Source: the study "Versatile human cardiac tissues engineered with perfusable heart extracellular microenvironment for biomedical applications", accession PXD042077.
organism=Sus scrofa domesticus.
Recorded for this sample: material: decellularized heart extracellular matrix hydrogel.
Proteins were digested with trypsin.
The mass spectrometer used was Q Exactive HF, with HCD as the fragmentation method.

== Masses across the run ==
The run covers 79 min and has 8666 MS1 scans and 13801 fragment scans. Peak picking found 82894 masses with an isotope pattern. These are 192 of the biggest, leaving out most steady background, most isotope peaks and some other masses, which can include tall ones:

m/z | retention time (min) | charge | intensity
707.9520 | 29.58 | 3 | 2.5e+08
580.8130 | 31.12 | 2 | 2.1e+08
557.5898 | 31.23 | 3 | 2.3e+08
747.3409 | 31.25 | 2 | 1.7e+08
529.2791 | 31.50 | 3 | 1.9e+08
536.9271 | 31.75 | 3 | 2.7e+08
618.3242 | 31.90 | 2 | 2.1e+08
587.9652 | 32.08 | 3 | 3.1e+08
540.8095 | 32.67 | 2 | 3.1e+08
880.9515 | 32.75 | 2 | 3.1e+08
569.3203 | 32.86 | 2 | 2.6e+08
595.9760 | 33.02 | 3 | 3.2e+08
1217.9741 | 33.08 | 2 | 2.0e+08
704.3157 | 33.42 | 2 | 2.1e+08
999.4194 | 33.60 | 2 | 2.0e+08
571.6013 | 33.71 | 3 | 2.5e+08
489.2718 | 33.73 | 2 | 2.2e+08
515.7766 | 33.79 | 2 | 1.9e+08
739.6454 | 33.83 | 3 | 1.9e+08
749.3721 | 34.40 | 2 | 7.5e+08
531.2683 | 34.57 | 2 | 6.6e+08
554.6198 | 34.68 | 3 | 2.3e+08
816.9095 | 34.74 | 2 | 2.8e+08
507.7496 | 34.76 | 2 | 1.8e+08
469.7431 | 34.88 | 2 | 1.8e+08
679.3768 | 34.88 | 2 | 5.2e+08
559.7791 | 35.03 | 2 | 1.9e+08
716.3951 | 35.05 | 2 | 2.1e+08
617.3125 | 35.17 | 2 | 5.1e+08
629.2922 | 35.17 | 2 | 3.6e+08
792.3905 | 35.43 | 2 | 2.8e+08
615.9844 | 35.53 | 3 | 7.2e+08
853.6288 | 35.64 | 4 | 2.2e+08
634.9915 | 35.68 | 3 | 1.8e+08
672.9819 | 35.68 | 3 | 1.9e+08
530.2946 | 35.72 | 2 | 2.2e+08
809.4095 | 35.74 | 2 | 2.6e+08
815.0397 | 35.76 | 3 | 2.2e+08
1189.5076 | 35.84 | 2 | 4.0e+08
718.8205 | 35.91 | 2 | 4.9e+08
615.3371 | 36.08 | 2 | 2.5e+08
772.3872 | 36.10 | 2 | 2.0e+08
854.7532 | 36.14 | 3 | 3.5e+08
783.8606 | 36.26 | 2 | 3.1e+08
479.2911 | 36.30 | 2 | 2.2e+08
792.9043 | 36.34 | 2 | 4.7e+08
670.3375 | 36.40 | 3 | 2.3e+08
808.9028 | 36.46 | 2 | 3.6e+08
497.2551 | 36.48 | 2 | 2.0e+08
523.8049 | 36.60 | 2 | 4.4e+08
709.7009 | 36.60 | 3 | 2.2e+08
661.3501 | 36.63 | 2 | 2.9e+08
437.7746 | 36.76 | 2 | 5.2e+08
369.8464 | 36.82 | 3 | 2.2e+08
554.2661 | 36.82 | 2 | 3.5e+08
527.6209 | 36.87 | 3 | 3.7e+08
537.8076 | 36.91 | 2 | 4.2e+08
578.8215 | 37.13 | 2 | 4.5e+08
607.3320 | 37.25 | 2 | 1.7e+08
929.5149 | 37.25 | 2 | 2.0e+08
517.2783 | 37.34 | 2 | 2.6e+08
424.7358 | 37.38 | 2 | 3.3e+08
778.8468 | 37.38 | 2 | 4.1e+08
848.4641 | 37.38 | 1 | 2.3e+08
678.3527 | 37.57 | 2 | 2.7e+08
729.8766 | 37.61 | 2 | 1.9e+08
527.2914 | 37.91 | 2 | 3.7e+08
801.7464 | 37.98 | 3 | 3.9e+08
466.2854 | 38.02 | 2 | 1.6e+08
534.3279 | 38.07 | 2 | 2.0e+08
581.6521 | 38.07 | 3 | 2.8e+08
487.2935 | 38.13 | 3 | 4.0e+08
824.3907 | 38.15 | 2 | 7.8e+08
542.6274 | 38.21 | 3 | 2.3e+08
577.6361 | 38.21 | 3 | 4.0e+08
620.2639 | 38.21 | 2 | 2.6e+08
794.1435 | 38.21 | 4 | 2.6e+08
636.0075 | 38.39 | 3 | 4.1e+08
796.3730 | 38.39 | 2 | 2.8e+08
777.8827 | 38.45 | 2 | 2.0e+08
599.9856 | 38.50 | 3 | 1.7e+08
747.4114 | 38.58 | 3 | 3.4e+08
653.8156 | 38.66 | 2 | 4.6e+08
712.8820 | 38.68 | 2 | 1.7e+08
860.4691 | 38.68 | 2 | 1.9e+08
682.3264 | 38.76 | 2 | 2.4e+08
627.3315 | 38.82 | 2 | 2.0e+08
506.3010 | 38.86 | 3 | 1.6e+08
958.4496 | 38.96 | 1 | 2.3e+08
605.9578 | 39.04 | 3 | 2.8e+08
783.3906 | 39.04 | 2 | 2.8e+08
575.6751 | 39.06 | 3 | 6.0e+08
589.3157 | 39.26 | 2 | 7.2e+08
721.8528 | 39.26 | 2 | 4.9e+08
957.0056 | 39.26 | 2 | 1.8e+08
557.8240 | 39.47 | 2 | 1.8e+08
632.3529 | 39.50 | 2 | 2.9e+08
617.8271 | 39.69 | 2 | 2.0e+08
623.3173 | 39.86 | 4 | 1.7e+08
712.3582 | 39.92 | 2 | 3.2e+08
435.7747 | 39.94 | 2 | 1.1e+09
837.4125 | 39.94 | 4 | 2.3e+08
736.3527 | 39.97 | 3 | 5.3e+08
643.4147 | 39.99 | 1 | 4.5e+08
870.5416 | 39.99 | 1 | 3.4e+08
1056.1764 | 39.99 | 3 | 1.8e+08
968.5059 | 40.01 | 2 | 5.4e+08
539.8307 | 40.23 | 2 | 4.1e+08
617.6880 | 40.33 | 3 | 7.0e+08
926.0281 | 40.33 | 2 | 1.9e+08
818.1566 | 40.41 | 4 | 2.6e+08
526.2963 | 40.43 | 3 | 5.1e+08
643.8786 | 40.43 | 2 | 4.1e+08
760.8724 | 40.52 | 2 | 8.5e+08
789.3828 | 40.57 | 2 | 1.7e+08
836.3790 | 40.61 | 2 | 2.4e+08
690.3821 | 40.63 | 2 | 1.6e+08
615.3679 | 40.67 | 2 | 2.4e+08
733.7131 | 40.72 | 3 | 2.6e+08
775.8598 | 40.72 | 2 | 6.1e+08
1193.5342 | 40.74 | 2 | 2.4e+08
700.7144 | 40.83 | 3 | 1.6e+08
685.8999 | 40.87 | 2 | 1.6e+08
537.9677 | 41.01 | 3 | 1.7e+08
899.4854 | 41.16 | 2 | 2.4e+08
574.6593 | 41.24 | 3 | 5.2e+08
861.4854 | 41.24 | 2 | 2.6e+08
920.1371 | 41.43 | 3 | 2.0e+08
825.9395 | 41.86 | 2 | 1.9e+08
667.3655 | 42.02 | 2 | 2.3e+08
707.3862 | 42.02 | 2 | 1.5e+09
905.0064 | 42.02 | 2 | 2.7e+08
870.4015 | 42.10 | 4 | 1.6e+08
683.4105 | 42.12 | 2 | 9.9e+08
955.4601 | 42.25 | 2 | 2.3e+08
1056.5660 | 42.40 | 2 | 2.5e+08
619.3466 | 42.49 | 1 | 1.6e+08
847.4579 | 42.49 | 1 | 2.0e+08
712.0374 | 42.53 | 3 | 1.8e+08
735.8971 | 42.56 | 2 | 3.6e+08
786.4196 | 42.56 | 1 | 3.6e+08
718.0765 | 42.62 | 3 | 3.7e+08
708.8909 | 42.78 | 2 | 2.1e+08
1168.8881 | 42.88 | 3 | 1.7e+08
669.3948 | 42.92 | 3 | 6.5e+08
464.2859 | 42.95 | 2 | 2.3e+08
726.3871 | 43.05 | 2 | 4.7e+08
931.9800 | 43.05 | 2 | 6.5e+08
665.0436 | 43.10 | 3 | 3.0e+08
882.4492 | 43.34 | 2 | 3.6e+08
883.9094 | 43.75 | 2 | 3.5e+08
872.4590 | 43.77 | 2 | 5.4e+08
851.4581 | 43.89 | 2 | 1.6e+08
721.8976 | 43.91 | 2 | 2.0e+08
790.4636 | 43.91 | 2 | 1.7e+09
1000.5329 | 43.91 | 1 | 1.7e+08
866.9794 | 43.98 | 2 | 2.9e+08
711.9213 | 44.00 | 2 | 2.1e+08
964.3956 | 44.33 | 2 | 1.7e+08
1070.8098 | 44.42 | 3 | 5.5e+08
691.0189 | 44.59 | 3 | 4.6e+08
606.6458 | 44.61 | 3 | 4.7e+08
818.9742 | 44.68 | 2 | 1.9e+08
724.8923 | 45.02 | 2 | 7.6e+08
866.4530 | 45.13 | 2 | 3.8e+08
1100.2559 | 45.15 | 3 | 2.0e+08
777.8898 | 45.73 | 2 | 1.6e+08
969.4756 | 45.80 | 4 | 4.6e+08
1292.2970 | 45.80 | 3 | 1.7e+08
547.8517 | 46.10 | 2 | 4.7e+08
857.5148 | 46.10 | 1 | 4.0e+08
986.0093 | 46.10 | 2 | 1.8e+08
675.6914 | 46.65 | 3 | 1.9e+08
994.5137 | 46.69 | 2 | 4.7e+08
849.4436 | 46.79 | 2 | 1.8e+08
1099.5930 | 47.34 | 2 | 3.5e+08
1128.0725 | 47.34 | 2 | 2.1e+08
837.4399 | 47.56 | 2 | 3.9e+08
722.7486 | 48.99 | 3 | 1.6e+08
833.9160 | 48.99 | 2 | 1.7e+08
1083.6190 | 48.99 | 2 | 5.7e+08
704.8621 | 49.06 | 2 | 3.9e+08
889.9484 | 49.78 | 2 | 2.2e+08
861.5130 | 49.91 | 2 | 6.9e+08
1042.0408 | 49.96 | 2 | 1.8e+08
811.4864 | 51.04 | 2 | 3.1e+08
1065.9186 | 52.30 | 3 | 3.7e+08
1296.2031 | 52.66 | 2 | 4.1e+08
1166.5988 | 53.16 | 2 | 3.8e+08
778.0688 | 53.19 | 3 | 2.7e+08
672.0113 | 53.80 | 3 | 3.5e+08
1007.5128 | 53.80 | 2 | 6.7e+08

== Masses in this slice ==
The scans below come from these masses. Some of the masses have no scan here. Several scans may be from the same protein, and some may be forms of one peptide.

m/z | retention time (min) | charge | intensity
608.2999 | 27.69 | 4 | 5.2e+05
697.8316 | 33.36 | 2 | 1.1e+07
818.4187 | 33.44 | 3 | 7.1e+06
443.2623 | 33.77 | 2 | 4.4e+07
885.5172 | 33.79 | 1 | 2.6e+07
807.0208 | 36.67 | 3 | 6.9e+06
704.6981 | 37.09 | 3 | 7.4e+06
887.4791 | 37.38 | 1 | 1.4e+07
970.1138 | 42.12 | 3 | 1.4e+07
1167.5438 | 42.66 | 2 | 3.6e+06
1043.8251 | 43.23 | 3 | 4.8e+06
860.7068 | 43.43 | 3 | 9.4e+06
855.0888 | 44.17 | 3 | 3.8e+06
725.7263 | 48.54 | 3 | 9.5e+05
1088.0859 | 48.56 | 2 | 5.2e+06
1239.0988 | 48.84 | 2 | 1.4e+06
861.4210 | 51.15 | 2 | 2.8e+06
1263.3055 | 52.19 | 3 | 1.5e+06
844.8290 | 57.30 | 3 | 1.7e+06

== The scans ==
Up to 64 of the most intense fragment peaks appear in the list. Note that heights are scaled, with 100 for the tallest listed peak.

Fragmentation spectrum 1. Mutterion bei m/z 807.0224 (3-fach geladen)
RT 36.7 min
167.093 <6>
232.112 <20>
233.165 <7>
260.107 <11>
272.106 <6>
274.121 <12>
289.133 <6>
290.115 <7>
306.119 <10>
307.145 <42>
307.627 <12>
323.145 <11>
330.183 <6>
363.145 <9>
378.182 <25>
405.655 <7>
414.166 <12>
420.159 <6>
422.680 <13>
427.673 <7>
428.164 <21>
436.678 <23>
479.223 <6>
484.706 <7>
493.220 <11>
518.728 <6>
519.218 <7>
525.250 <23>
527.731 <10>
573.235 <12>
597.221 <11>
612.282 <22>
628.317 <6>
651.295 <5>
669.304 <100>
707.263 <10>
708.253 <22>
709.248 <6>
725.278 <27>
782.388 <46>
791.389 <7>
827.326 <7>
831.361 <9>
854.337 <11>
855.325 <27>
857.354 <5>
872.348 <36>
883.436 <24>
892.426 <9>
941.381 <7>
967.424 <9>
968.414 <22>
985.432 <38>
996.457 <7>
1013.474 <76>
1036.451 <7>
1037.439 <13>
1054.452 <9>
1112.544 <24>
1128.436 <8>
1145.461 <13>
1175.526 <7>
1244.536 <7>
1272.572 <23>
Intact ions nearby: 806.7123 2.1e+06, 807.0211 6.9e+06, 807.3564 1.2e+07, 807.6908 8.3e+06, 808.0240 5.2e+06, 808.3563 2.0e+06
Peak assignments: no ion series assigned
Best hit: no confident match

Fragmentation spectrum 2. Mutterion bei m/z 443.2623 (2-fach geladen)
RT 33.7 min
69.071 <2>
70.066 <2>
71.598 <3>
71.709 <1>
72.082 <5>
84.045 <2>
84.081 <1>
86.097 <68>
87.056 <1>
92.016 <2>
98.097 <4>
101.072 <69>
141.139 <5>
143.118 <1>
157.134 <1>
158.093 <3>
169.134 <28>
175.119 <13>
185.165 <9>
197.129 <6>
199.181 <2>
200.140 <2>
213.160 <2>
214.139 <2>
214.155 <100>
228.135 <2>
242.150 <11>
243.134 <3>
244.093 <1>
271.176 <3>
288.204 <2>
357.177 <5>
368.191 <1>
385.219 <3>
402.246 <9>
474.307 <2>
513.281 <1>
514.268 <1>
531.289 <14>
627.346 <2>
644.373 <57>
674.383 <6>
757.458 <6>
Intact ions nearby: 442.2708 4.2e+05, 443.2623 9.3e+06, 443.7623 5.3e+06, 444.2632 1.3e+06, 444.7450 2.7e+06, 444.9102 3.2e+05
Peak assignments: [(214.155, "a3"), (101.072, "a2"), (86.097, "imm L/I"), (644.373, "y5"), (531.289, "y4"), (175.119, "y1"), (242.150, "b3"), (757.458, "y6"), (357.177, "int LDQ"), (271.176, "y2-17"), (158.093, "y1-17"), (627.346, "y5-17"), (288.204, "y2"), (84.045, "imm Q-17"), (513.281, "y4-18"), (244.093, "int DQ")]
Best hit: GALLDQIR
Estimated probability: 0.95

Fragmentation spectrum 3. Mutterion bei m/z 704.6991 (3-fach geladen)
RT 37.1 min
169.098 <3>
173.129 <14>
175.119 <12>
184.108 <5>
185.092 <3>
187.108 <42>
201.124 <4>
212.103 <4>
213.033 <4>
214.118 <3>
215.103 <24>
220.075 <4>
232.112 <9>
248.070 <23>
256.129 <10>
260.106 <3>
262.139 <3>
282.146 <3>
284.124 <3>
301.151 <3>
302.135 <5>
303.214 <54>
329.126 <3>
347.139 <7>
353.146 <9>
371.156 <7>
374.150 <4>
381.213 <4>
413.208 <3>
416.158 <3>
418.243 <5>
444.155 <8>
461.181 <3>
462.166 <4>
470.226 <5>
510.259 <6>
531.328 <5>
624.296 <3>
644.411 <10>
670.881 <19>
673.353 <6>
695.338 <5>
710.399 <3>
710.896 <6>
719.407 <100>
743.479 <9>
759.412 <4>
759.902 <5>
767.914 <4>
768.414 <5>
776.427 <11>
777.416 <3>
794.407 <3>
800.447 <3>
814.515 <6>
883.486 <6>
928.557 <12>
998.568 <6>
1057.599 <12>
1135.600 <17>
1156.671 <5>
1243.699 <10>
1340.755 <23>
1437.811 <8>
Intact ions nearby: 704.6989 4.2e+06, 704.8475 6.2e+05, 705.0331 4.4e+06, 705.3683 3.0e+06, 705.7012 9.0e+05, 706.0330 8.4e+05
Peak assignments: [(719.407, "y13^2+"), (303.214, "y2"), (187.108, "a2"), (215.103, "b2"), (1340.755, "y12"), (248.070, "int SC(+57.02)"), (670.881, "y12^2+"), (1057.599, "y9"), (175.119, "y1"), (928.557, "y8"), (776.427, "y14^2+"), (1243.699, "y11"), (644.411, "y5"), (232.112, "int C(+57.02)V-28"), (743.479, "y6"), (1437.811, "y13"), (444.155, "b4-18"), (347.139, "int VSC(+57.02)"), (814.515, "y7"), (710.896, "y13-17^2+"), (510.259, "int PPSVE"), (531.328, "y4"), (184.108, "int NP-28"), (302.135, "b3"), (768.414, "y14-17^2+ isotope"), (1156.671, "y10"), (418.243, "y3"), (381.213, "int PPSV"), (374.150, "int C(+57.02)VN"), (220.075, "int SC(+57.02)-28"), (462.166, "b4"), (212.103, "int NP"), (767.914, "y14-17^2+"), (461.181, "int SC(+57.02)VN"), (260.106, "int C(+57.02)V"), (282.146, "int PPS"), (624.296, "int PPSVEN"), (710.399, "y13-18^2+"), (329.126, "int VSC(+57.02)-18"), (214.118, "int VN"), (284.124, "b3-18"), (185.092, "int PS")]
Best hit: DVSC(+57.02)VNPPSVENAVILDKR
Estimated probability: 0.99

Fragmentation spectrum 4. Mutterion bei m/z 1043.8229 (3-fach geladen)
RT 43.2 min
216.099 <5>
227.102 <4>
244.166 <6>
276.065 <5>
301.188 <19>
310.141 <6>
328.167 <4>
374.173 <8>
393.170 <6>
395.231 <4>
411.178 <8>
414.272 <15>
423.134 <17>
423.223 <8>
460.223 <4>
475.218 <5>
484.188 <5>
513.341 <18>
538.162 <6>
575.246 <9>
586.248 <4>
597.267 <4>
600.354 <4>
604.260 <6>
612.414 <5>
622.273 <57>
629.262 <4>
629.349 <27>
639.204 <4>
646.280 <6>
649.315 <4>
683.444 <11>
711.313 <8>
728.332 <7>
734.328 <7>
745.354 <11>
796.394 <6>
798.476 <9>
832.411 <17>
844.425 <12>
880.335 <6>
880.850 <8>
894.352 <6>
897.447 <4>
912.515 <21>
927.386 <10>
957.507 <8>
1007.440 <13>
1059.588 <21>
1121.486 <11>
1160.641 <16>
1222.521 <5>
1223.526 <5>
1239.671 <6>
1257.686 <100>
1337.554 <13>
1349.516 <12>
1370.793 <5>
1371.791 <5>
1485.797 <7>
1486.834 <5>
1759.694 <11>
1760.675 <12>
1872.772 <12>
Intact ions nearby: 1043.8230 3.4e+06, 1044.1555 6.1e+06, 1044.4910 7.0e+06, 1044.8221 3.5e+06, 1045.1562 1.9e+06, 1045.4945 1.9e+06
Peak assignments: [(1257.686, "y12"), (629.349, "y12^2+"), (1059.588, "y10"), (912.515, "y9"), (301.188, "y3"), (513.341, "y5"), (423.134, "int DC(+57.02)F"), (1160.641, "y11"), (414.272, "y4"), (1007.440, "b8"), (1337.554, "b11"), (1872.772, "b15"), (1121.486, "b9"), (683.444, "y7"), (1759.694, "b14"), (575.246, "int PTFND"), (798.476, "y8"), (711.313, "int PPEC(+57.02)IN"), (411.178, "b3"), (1485.797, "y14"), (734.328, "b6"), (1239.671, "y12-18"), (894.352, "b7"), (880.335, "b14^2+"), (244.166, "y2"), (393.170, "b3-18"), (538.162, "int DC(+57.02)FD"), (646.280, "int PTFNDA"), (1223.526, "b10 isotope"), (612.414, "y6"), (276.065, "int DC(+57.02)"), (216.099, "int NT"), (1222.521, "b10"), (484.188, "int PPEC(+57.02)"), (227.102, "int PE"), (460.223, "int PTFN")]
Best hit: WSHPPEC(+57.02)INTDC(+57.02)FDLPTFNDAVVIGPK
Estimated probability: 0.99

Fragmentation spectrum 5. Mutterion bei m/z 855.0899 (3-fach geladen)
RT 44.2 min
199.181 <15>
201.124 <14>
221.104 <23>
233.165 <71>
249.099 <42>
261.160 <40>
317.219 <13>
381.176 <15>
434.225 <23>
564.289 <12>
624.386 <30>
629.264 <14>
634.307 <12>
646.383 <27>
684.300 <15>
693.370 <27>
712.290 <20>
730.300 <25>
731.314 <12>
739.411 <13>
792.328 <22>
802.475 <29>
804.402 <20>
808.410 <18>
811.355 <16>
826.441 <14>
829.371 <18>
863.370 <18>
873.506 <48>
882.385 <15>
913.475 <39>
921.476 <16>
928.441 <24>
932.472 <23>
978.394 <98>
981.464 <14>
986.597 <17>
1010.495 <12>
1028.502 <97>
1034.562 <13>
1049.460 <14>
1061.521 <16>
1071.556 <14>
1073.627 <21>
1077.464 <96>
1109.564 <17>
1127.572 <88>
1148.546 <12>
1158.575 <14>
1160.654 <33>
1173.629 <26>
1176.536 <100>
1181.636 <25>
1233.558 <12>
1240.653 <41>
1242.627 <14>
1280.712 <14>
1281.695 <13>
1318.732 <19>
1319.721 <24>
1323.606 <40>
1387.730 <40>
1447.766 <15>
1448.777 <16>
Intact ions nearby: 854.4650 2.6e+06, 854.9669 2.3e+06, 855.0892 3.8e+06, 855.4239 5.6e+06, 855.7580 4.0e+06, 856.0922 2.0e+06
Peak assignments: [(1176.536, "y12"), (1077.464, "y11"), (1387.730, "b12"), (634.307, "b5")]
Best hit: GIFC(+57.02)RPK(+57.02)SVVDAVGM(+15.99)SHSSGASLQ
Estimated probability: 0.15
Lower-ranked matches: GIFC(+57.02)RPKSVVD(+57.02)AVGM(+15.99)SHSSGASLQ (0.10); MAGAAALSGTPEGLGRGDPEEAHGRR (0.05)

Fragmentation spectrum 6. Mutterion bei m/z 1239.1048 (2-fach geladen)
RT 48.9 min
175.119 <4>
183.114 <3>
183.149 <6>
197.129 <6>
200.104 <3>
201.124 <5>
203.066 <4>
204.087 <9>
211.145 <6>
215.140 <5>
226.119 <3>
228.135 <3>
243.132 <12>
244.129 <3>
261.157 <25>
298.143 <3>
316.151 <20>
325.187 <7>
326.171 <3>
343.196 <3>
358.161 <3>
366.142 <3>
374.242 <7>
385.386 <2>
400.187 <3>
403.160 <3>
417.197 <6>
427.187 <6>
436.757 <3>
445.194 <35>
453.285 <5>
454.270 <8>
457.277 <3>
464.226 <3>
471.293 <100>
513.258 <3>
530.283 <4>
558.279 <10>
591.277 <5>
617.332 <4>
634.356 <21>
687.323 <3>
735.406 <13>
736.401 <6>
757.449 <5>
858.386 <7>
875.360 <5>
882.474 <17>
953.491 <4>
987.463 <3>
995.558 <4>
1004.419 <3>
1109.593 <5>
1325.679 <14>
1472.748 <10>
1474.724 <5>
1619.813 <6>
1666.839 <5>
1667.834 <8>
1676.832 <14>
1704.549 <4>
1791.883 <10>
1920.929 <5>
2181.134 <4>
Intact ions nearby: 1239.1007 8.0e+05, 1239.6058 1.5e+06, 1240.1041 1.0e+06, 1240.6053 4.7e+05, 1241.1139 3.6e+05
Peak assignments: [(471.293, "y4"), (445.194, "b4"), (261.157, "y2"), (634.356, "y5"), (316.151, "b3"), (882.474, "y7"), (1325.679, "y11"), (1676.832, "y14"), (735.406, "y6"), (243.132, "int IE"), (558.279, "b5"), (1472.748, "y12"), (454.270, "y4-17"), (325.187, "int PLN"), (374.242, "y3"), (858.386, "b8"), (417.197, "a4"), (183.149, "int PL-28"), (427.187, "b4-18"), (1619.813, "y13"), (211.145, "int PL"), (453.285, "y4-18"), (215.140, "int IE-28"), (1109.593, "y9"), (995.558, "y8"), (203.066, "b2"), (530.283, "a5"), (617.332, "y5-17"), (687.323, "b6"), (358.161, "int DIE"), (298.143, "b3-18"), (228.135, "int NI"), (244.129, "y2-17")]
Best hit: SDIEIENGFFSENIFTYPLNK
Estimated probability: 0.99

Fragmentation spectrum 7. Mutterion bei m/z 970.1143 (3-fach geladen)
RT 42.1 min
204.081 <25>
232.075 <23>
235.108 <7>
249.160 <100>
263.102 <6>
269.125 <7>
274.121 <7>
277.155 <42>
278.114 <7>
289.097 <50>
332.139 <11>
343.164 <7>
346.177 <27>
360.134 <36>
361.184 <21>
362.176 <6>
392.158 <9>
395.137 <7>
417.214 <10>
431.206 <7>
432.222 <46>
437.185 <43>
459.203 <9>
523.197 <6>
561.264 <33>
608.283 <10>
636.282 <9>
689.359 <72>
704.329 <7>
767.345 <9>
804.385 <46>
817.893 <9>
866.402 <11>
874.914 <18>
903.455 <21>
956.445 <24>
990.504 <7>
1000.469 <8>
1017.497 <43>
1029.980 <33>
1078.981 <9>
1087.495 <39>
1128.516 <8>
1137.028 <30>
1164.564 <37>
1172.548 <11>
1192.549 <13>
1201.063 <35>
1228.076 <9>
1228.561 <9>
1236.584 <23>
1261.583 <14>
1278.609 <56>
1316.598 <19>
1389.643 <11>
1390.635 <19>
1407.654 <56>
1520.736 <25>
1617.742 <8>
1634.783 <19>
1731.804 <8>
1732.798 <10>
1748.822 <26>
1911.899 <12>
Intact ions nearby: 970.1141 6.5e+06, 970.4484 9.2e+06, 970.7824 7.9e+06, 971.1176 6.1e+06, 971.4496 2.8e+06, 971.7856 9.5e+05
Peak assignments: [(249.160, "a2"), (689.359, "y6"), (1407.654, "y12"), (1278.609, "y11"), (289.097, "int C(+57.02)AG"), (804.385, "y7"), (432.222, "y4"), (1017.497, "y9"), (437.185, "b3"), (277.155, "b2"), (1087.495, "y18^2+"), (1164.564, "y10"), (360.134, "int C(+57.02)AGA"), (1201.063, "y21^2+"), (561.264, "y5"), (1029.980, "y17^2+"), (1137.028, "y19^2+"), (1748.822, "y15"), (1520.736, "y13"), (204.081, "int C(+57.02)A-28"), (956.445, "y16^2+"), (232.075, "int C(+57.02)A"), (1236.584, "y22^2+"), (361.184, "y3"), (903.455, "y8"), (1634.783, "y14"), (1390.635, "y12-17"), (1316.598, "y23^2+"), (874.914, "y15^2+"), (1261.583, "y11-17"), (1192.549, "y21-17^2+"), (1911.899, "y16"), (1172.548, "y20^2+"), (1389.643, "y12-18"), (866.402, "y15-17^2+"), (1732.798, "y15-17 isotope"), (608.283, "a6"), (817.893, "y14^2+"), (636.282, "b6"), (392.158, "int YNN"), (1078.981, "y18-17^2+"), (1731.804, "y15-17"), (1617.742, "y14-17"), (1128.516, "y19-17^2+"), (1000.469, "y9-17"), (235.108, "int DF-28"), (704.329, "y12^2+"), (278.114, "int YN"), (274.121, "int LC(+57.02)"), (343.164, "int GAVD"), (263.102, "int DF")]
Best hit: YLC(+57.02)AGAVDFYNNLENFNVDKEAGER
Estimated probability: 0.99

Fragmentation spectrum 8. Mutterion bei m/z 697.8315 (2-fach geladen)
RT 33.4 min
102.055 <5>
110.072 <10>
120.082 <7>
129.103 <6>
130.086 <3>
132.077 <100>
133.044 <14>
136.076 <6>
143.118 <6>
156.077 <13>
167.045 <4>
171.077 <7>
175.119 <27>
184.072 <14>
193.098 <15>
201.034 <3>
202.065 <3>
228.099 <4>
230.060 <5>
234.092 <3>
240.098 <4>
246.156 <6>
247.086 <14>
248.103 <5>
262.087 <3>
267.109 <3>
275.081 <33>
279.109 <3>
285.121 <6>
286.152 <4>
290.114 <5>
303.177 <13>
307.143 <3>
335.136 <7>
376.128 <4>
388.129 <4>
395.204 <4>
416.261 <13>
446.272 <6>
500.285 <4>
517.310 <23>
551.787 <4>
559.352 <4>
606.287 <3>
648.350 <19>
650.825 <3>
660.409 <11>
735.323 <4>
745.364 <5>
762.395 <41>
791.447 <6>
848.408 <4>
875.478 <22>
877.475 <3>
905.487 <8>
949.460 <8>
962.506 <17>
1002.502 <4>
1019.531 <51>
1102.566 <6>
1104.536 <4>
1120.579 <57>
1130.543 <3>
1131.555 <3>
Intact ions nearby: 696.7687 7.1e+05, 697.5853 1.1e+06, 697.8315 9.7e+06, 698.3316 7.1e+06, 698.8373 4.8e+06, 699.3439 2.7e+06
Peak assignments: [(1019.531, "y8"), (175.119, "y1"), (133.044, "imm C(cam)"), (303.177, "y2"), (905.487, "y7"), (102.055, "imm E"), (1002.502, "y8-17"), (286.152, "y2-17"), (376.128, "b3"), (262.087, "b2"), (234.092, "a2")]
Best hit: TC(+57.02)NNEVVKM(+15.99)QR
Estimated probability: 0.45

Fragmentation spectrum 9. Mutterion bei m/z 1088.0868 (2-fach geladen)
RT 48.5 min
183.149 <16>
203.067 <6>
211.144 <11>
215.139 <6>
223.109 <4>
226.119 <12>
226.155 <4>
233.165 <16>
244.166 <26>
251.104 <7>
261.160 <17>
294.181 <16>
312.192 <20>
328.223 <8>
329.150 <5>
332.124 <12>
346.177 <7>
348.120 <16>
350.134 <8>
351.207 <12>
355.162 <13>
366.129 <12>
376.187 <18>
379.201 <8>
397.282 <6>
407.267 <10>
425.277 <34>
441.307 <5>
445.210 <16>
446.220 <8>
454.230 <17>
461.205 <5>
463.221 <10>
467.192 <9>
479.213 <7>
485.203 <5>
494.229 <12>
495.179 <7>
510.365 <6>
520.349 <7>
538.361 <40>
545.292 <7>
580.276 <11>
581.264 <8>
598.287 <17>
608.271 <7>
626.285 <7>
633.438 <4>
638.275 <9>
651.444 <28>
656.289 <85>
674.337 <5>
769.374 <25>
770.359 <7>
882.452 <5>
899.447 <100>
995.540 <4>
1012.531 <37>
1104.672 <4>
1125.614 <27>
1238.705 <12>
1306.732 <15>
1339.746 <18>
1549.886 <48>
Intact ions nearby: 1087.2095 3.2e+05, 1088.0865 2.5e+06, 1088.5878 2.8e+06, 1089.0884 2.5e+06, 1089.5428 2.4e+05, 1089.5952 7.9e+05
Peak assignments: [(899.447, "y8"), (656.289, "int PQEVSD"), (1549.886, "y14"), (538.361, "int PITLI"), (1012.531, "y9"), (425.277, "int PITL"), (651.444, "int PITLII"), (1125.614, "y10"), (244.166, "y2"), (312.192, "int PIT"), (1339.746, "y12"), (376.187, "b3"), (261.160, "b2"), (598.287, "a5"), (454.230, "int PQEV"), (445.210, "b4-18"), (294.181, "int PIT-18"), (233.165, "a2"), (348.120, "int DSY-18"), (355.162, "int PQE"), (332.124, "int FDS-18"), (1238.705, "y11"), (366.129, "int DSY"), (463.221, "b4"), (350.134, "int FDS"), (328.223, "int ITL"), (446.220, "y4"), (626.285, "b5"), (608.271, "b5-18"), (545.292, "y5"), (441.307, "int ITLI"), (674.337, "y6"), (226.155, "y2-18")]
Best hit: LFDSYPITLIIPQEVSDPK
Estimated probability: 0.99

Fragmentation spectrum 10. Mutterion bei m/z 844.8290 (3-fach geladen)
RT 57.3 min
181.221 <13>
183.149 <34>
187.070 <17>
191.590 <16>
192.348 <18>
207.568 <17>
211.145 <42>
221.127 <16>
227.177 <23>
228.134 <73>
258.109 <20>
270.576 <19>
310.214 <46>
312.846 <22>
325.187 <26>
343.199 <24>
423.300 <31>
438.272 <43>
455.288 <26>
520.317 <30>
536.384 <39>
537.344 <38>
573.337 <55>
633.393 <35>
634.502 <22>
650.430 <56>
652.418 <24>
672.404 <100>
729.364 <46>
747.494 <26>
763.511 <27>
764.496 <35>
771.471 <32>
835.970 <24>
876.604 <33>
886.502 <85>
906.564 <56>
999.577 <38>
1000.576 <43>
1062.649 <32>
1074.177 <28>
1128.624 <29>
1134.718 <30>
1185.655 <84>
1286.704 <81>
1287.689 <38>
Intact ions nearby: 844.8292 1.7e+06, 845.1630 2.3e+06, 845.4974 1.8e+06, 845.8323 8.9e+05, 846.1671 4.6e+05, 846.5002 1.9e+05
Peak assignments: [(672.404, "y6"), (886.502, "y8"), (1185.655, "y11"), (1286.704, "y12"), (228.134, "b2"), (650.430, "b6"), (573.337, "y5"), (310.214, "int PLV"), (1000.576, "y9 isotope"), (438.272, "b4"), (211.145, "int PL"), (536.384, "int PLVLL"), (537.344, "b5"), (999.577, "y9"), (633.393, "b6-17"), (183.149, "int PL-28"), (876.604, "b8"), (771.471, "y7"), (1062.649, "b10"), (423.300, "int PLVL"), (520.317, "b5-17"), (1128.624, "y10"), (763.511, "b7"), (455.288, "int LLLD"), (325.187, "b3"), (343.199, "int ALTG"), (227.177, "int LL"), (258.109, "int DAA"), (187.070, "int DA")]
Best hit: LNPLVLLLDAALTGELDVVQQAVK
Estimated probability: 0.99

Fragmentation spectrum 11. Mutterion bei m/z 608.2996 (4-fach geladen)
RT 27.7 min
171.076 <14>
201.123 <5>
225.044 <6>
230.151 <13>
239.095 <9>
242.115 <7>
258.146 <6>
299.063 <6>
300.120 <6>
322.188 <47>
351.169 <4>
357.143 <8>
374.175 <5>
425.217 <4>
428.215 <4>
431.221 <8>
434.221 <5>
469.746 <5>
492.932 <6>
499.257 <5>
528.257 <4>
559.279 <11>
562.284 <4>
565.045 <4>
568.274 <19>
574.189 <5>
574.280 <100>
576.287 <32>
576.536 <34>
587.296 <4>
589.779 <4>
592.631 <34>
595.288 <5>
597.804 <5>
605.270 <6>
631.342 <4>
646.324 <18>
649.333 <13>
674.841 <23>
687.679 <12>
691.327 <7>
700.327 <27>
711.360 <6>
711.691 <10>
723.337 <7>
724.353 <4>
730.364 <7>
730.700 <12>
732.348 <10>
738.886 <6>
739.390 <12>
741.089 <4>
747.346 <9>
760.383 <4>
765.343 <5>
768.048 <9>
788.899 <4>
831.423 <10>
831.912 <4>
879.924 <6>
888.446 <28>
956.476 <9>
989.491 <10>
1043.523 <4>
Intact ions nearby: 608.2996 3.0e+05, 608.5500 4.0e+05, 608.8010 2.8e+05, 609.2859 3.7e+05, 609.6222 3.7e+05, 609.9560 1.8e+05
Peak assignments: no ion series assigned
Best hit: unassigned

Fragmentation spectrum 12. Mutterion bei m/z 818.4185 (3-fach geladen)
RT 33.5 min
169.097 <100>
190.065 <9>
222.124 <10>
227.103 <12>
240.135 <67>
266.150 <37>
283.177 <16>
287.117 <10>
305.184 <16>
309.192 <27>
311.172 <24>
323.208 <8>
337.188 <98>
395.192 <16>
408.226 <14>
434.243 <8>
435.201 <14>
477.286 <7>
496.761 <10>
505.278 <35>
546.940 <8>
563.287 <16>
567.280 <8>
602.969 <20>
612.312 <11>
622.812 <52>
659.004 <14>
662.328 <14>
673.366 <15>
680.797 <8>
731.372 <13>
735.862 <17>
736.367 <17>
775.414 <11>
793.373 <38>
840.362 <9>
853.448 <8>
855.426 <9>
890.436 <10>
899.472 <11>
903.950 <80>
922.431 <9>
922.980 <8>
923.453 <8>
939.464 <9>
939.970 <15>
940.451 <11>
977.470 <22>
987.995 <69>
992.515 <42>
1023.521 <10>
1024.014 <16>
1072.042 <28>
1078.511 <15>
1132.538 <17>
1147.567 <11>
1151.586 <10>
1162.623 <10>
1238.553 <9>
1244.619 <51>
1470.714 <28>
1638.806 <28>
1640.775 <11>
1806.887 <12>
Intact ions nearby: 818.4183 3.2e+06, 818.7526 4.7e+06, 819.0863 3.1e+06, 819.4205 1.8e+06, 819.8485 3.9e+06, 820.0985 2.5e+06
Peak assignments: [(169.097, "int AP"), (337.188, "int APAP"), (903.950, "y17^2+"), (987.995, "y19^2+"), (240.135, "b3"), (622.812, "y11^2+"), (1244.619, "y11"), (793.373, "y7"), (266.150, "int PAP"), (505.278, "int PAPAPA"), (1470.714, "y13"), (1072.042, "y21^2+"), (1638.806, "y15"), (311.172, "b4"), (736.367, "y13^2+ isotope"), (735.862, "y13^2+"), (283.177, "a4"), (1024.014, "y20^2+ isotope"), (305.184, "y3"), (563.287, "int PAPAPE"), (395.192, "int PAPE"), (939.970, "y18^2+ isotope"), (408.226, "b5"), (227.103, "int PE"), (1806.887, "y17"), (1147.567, "y10"), (222.124, "b3-18"), (1023.521, "y20^2+"), (855.426, "y16^2+"), (939.464, "y18^2+"), (434.243, "int PAPAP"), (567.280, "y5"), (323.208, "int PPK")]
Best hit: AAPAPAPAPAPAPEPPKEPEFDASK
Estimated probability: 0.95

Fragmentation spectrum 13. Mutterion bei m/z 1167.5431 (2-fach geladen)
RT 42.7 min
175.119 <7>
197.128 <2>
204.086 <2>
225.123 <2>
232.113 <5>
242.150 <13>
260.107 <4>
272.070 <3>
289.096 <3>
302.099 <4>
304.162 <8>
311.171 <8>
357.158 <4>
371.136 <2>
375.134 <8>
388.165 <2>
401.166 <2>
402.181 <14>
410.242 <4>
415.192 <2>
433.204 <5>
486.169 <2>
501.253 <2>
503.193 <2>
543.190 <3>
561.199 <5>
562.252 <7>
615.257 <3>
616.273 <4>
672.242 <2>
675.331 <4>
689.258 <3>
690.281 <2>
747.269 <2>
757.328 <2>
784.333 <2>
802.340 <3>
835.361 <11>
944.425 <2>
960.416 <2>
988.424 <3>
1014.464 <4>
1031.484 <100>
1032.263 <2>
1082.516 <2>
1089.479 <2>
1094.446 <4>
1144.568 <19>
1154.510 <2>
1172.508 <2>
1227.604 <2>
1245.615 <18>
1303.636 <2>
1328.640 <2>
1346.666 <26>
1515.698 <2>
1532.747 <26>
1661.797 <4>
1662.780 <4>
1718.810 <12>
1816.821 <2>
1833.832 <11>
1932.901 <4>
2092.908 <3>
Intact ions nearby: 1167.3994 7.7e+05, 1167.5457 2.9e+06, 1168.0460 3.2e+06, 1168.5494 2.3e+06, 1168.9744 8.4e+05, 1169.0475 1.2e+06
Peak assignments: [(1031.484, "y8"), (1532.747, "y12"), (1346.666, "y11"), (1144.568, "y9"), (1245.615, "y10"), (402.181, "b3"), (242.150, "b2"), (1718.810, "y14"), (1833.832, "y15"), (835.361, "y6"), (304.162, "y2"), (375.134, "int C(+57.02)VD"), (175.119, "y1"), (562.252, "y4"), (232.113, "int C(+57.02)V-28"), (433.204, "y3"), (616.273, "b5"), (675.331, "y5"), (1661.797, "y13"), (1932.901, "y16"), (260.107, "int C(+57.02)V"), (1014.464, "y8-17"), (302.099, "int DGE"), (357.158, "int PVC(+57.02)"), (802.340, "b7"), (289.096, "int QC(+57.02)"), (988.424, "b8"), (225.123, "b2-17"), (501.253, "b4"), (784.333, "b7-18"), (1328.640, "y11-18"), (1816.821, "y15-17"), (388.165, "int QC(+57.02)V"), (415.192, "y3-18"), (401.166, "int VDGE"), (1227.604, "y10-18"), (503.193, "int QC(+57.02)VD"), (1172.508, "b10-18"), (1089.479, "b9"), (197.128, "int PV")]
Best hit: IQC(+57.02)VDGEWTTLPVC(+57.02)IEEER
Estimated probability: 0.99

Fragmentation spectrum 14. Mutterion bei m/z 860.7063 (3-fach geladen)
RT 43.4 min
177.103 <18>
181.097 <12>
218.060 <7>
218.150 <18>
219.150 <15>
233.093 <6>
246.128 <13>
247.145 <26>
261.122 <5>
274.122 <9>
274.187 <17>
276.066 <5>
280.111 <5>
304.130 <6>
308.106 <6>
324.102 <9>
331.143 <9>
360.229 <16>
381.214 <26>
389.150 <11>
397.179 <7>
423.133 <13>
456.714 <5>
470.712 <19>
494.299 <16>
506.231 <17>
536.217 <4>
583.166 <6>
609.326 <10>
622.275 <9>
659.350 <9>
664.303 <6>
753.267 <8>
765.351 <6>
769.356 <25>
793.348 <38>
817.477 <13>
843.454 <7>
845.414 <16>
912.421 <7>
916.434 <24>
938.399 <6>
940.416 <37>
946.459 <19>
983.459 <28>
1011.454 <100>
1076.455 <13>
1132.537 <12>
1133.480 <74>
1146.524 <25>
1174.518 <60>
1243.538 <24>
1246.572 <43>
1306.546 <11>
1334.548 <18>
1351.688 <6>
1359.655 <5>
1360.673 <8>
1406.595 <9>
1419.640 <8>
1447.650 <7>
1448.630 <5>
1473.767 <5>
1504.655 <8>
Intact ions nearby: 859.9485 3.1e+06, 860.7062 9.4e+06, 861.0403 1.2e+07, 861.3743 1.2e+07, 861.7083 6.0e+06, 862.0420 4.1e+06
Peak assignments: no ion series assigned
Best hit: unassigned

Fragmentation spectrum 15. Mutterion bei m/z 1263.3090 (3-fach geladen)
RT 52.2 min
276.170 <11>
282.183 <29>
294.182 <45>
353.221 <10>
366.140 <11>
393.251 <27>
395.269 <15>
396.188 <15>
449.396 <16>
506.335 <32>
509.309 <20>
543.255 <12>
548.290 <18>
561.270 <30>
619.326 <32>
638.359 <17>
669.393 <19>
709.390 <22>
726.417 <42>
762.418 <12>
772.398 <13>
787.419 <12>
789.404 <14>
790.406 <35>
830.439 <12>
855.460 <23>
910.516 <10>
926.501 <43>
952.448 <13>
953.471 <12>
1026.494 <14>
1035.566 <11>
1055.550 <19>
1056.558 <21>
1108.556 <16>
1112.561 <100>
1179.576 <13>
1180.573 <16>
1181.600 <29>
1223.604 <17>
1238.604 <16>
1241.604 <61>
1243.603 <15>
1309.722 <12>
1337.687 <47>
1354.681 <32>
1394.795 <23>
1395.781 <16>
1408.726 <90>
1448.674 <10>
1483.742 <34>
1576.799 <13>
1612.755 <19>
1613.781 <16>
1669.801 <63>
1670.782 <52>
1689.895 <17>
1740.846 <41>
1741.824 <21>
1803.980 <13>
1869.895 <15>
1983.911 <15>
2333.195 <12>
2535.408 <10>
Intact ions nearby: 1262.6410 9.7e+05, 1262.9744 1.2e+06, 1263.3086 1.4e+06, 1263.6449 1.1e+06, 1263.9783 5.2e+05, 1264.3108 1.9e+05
Peak assignments: [(1112.561, "y10"), (1408.726, "b14"), (1669.801, "y15"), (1241.604, "y11"), (1337.687, "b13"), (294.182, "y2"), (926.501, "y8"), (726.417, "y6"), (1740.846, "y16"), (790.406, "b8"), (1483.742, "y13"), (506.335, "y4"), (1354.681, "y12"), (619.326, "int PFFGVA"), (561.270, "int PGSATF"), (282.183, "int PAI"), (1181.600, "b11"), (393.251, "y3"), (855.460, "y7"), (709.390, "y6-17"), (1056.558, "y9 isotope"), (509.309, "int PAILN"), (669.393, "y5"), (1055.550, "y9"), (1612.755, "y14"), (548.290, "int PFFGV"), (1223.604, "y11-18"), (1689.895, "b17"), (1238.604, "b12"), (1180.573, "y22-18^2+"), (1613.781, "y30-18^2+"), (1983.911, "y18"), (1869.895, "y17"), (1576.799, "b16"), (772.398, "b8-18"), (762.418, "a8"), (276.170, "y2-18"), (353.221, "int APAI")]
Best hit: TKPGSATFPFFGVAPAILNEAGEELEGEAEGYLVFK with an M+2 precursor
Estimated probability: 0.99

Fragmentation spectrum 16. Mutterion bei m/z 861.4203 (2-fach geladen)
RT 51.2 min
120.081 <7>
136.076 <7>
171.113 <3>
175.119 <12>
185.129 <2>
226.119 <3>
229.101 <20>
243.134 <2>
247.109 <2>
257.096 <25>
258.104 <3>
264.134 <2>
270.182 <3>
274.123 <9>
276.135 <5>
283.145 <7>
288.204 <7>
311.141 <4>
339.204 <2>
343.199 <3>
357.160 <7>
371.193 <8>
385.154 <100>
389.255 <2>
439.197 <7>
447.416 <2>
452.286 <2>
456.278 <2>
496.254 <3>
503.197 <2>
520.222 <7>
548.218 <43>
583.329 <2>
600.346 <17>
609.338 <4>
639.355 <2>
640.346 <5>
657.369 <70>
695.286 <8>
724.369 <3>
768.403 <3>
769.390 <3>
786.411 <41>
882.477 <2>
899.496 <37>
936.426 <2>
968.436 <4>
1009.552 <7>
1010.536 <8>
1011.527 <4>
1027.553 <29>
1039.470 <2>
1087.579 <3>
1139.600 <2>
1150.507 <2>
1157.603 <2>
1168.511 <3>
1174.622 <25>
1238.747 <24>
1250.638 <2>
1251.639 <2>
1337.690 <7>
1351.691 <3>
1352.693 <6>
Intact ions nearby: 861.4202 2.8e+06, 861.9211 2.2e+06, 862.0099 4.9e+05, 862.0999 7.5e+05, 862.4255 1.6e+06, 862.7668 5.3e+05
Peak assignments: [(385.154, "b3"), (657.369, "y6"), (548.218, "b4"), (786.411, "y7"), (899.496, "y8"), (1027.553, "y9"), (1174.622, "y10"), (600.346, "y5"), (175.119, "y1"), (274.123, "b2"), (1010.536, "y9-17"), (371.193, "int QLE"), (695.286, "b5"), (120.081, "imm F"), (520.222, "a4"), (357.160, "a3"), (288.204, "y2"), (283.145, "int YF-28"), (1009.552, "y9-18"), (136.076, "imm Y"), (439.197, "int YFQ"), (1337.690, "y11"), (276.135, "int FQ"), (640.346, "y6-17"), (311.141, "int YF"), (769.390, "y7-17"), (768.403, "y7-18"), (1157.603, "y10-17"), (882.477, "y8-17"), (936.426, "b7"), (639.355, "y6-18"), (389.255, "y3"), (243.134, "int LE")]
Best hit: C(+57.02)LQ(-17.03)YFQLEGPNTIR
Estimated probability: 0.75

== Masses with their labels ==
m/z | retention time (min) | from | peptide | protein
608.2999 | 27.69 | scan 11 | unlabelled | -
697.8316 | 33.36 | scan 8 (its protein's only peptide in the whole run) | TC(+57.02)NNEVVKM(+15.99)QR (only a guess) | Mediator of RNA polymerase II transcription subunit 6 (A0A8D0P0X3), if the peptide is right (rests on one peptide)
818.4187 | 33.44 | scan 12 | AAPAPAPAPAPAPEPPKEPEFDASK | MYL3
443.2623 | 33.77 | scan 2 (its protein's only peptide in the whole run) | GALLDQIR | WAS (rests on one peptide)
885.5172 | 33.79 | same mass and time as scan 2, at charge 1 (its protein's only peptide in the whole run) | GALLDQIR | WAS (rests on one peptide)
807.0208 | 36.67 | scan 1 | unlabelled | -
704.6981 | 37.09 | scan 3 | DVSC(+57.02)VNPPSVENAVILDKR | Complement factor H isoform a (A0A480TLF3)
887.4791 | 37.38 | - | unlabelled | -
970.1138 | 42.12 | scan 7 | YLC(+57.02)AGAVDFYNNLENFNVDKEAGER | Glycogen [starch] synthase (A0A4X1VZC5)
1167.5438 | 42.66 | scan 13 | IQC(+57.02)VDGEWTTLPVC(+57.02)IEEER | Complement factor H isoform a (A0A480TLF3)
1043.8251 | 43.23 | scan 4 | WSHPPEC(+57.02)INTDC(+57.02)FDLPTFNDAVVIGPK | Complement factor H isoform a (A0A480TLF3)
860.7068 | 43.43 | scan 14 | unlabelled | -
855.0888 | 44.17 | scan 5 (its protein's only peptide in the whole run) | GIFC(+57.02)RPK(+57.02)SVVDAVGM(+15.99)SHSSGASLQ (only a guess) | ABCC9, if the peptide is right (rests on one peptide)
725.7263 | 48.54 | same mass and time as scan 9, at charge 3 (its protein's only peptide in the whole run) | LFDSYPITLIIPQEVSDPK | CLU (rests on one peptide)
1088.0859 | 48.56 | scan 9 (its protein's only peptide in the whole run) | LFDSYPITLIIPQEVSDPK | CLU (rests on one peptide)
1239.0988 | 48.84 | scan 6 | SDIEIENGFFSENIFTYPLNK | Complement factor H isoform a (A0A480TLF3)
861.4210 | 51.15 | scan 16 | C(+57.02)LQ(-17.03)YFQLEGPNTIR (uncertain) | Complement factor H isoform a (A0A480TLF3), if the peptide is right
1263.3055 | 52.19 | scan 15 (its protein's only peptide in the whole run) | TKPGSATFPFFGVAPAILNEAGEELEGEAEGYLVFK with an M+2 precursor | ACSS2 (rests on one peptide)
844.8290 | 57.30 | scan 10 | LNPLVLLLDAALTGELDVVQQAVK | SH3 domain-containing protein (A0A8D0TUW5)

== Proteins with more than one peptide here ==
- Scans 3, 4, 6 and 13: 4 peptides of Complement factor H isoform a (A0A480TLF3). These scans cover residues 456-476, 677-695, 991-1017 and 1058-1076 of its 1241 residues. Scan 16 may belong here too.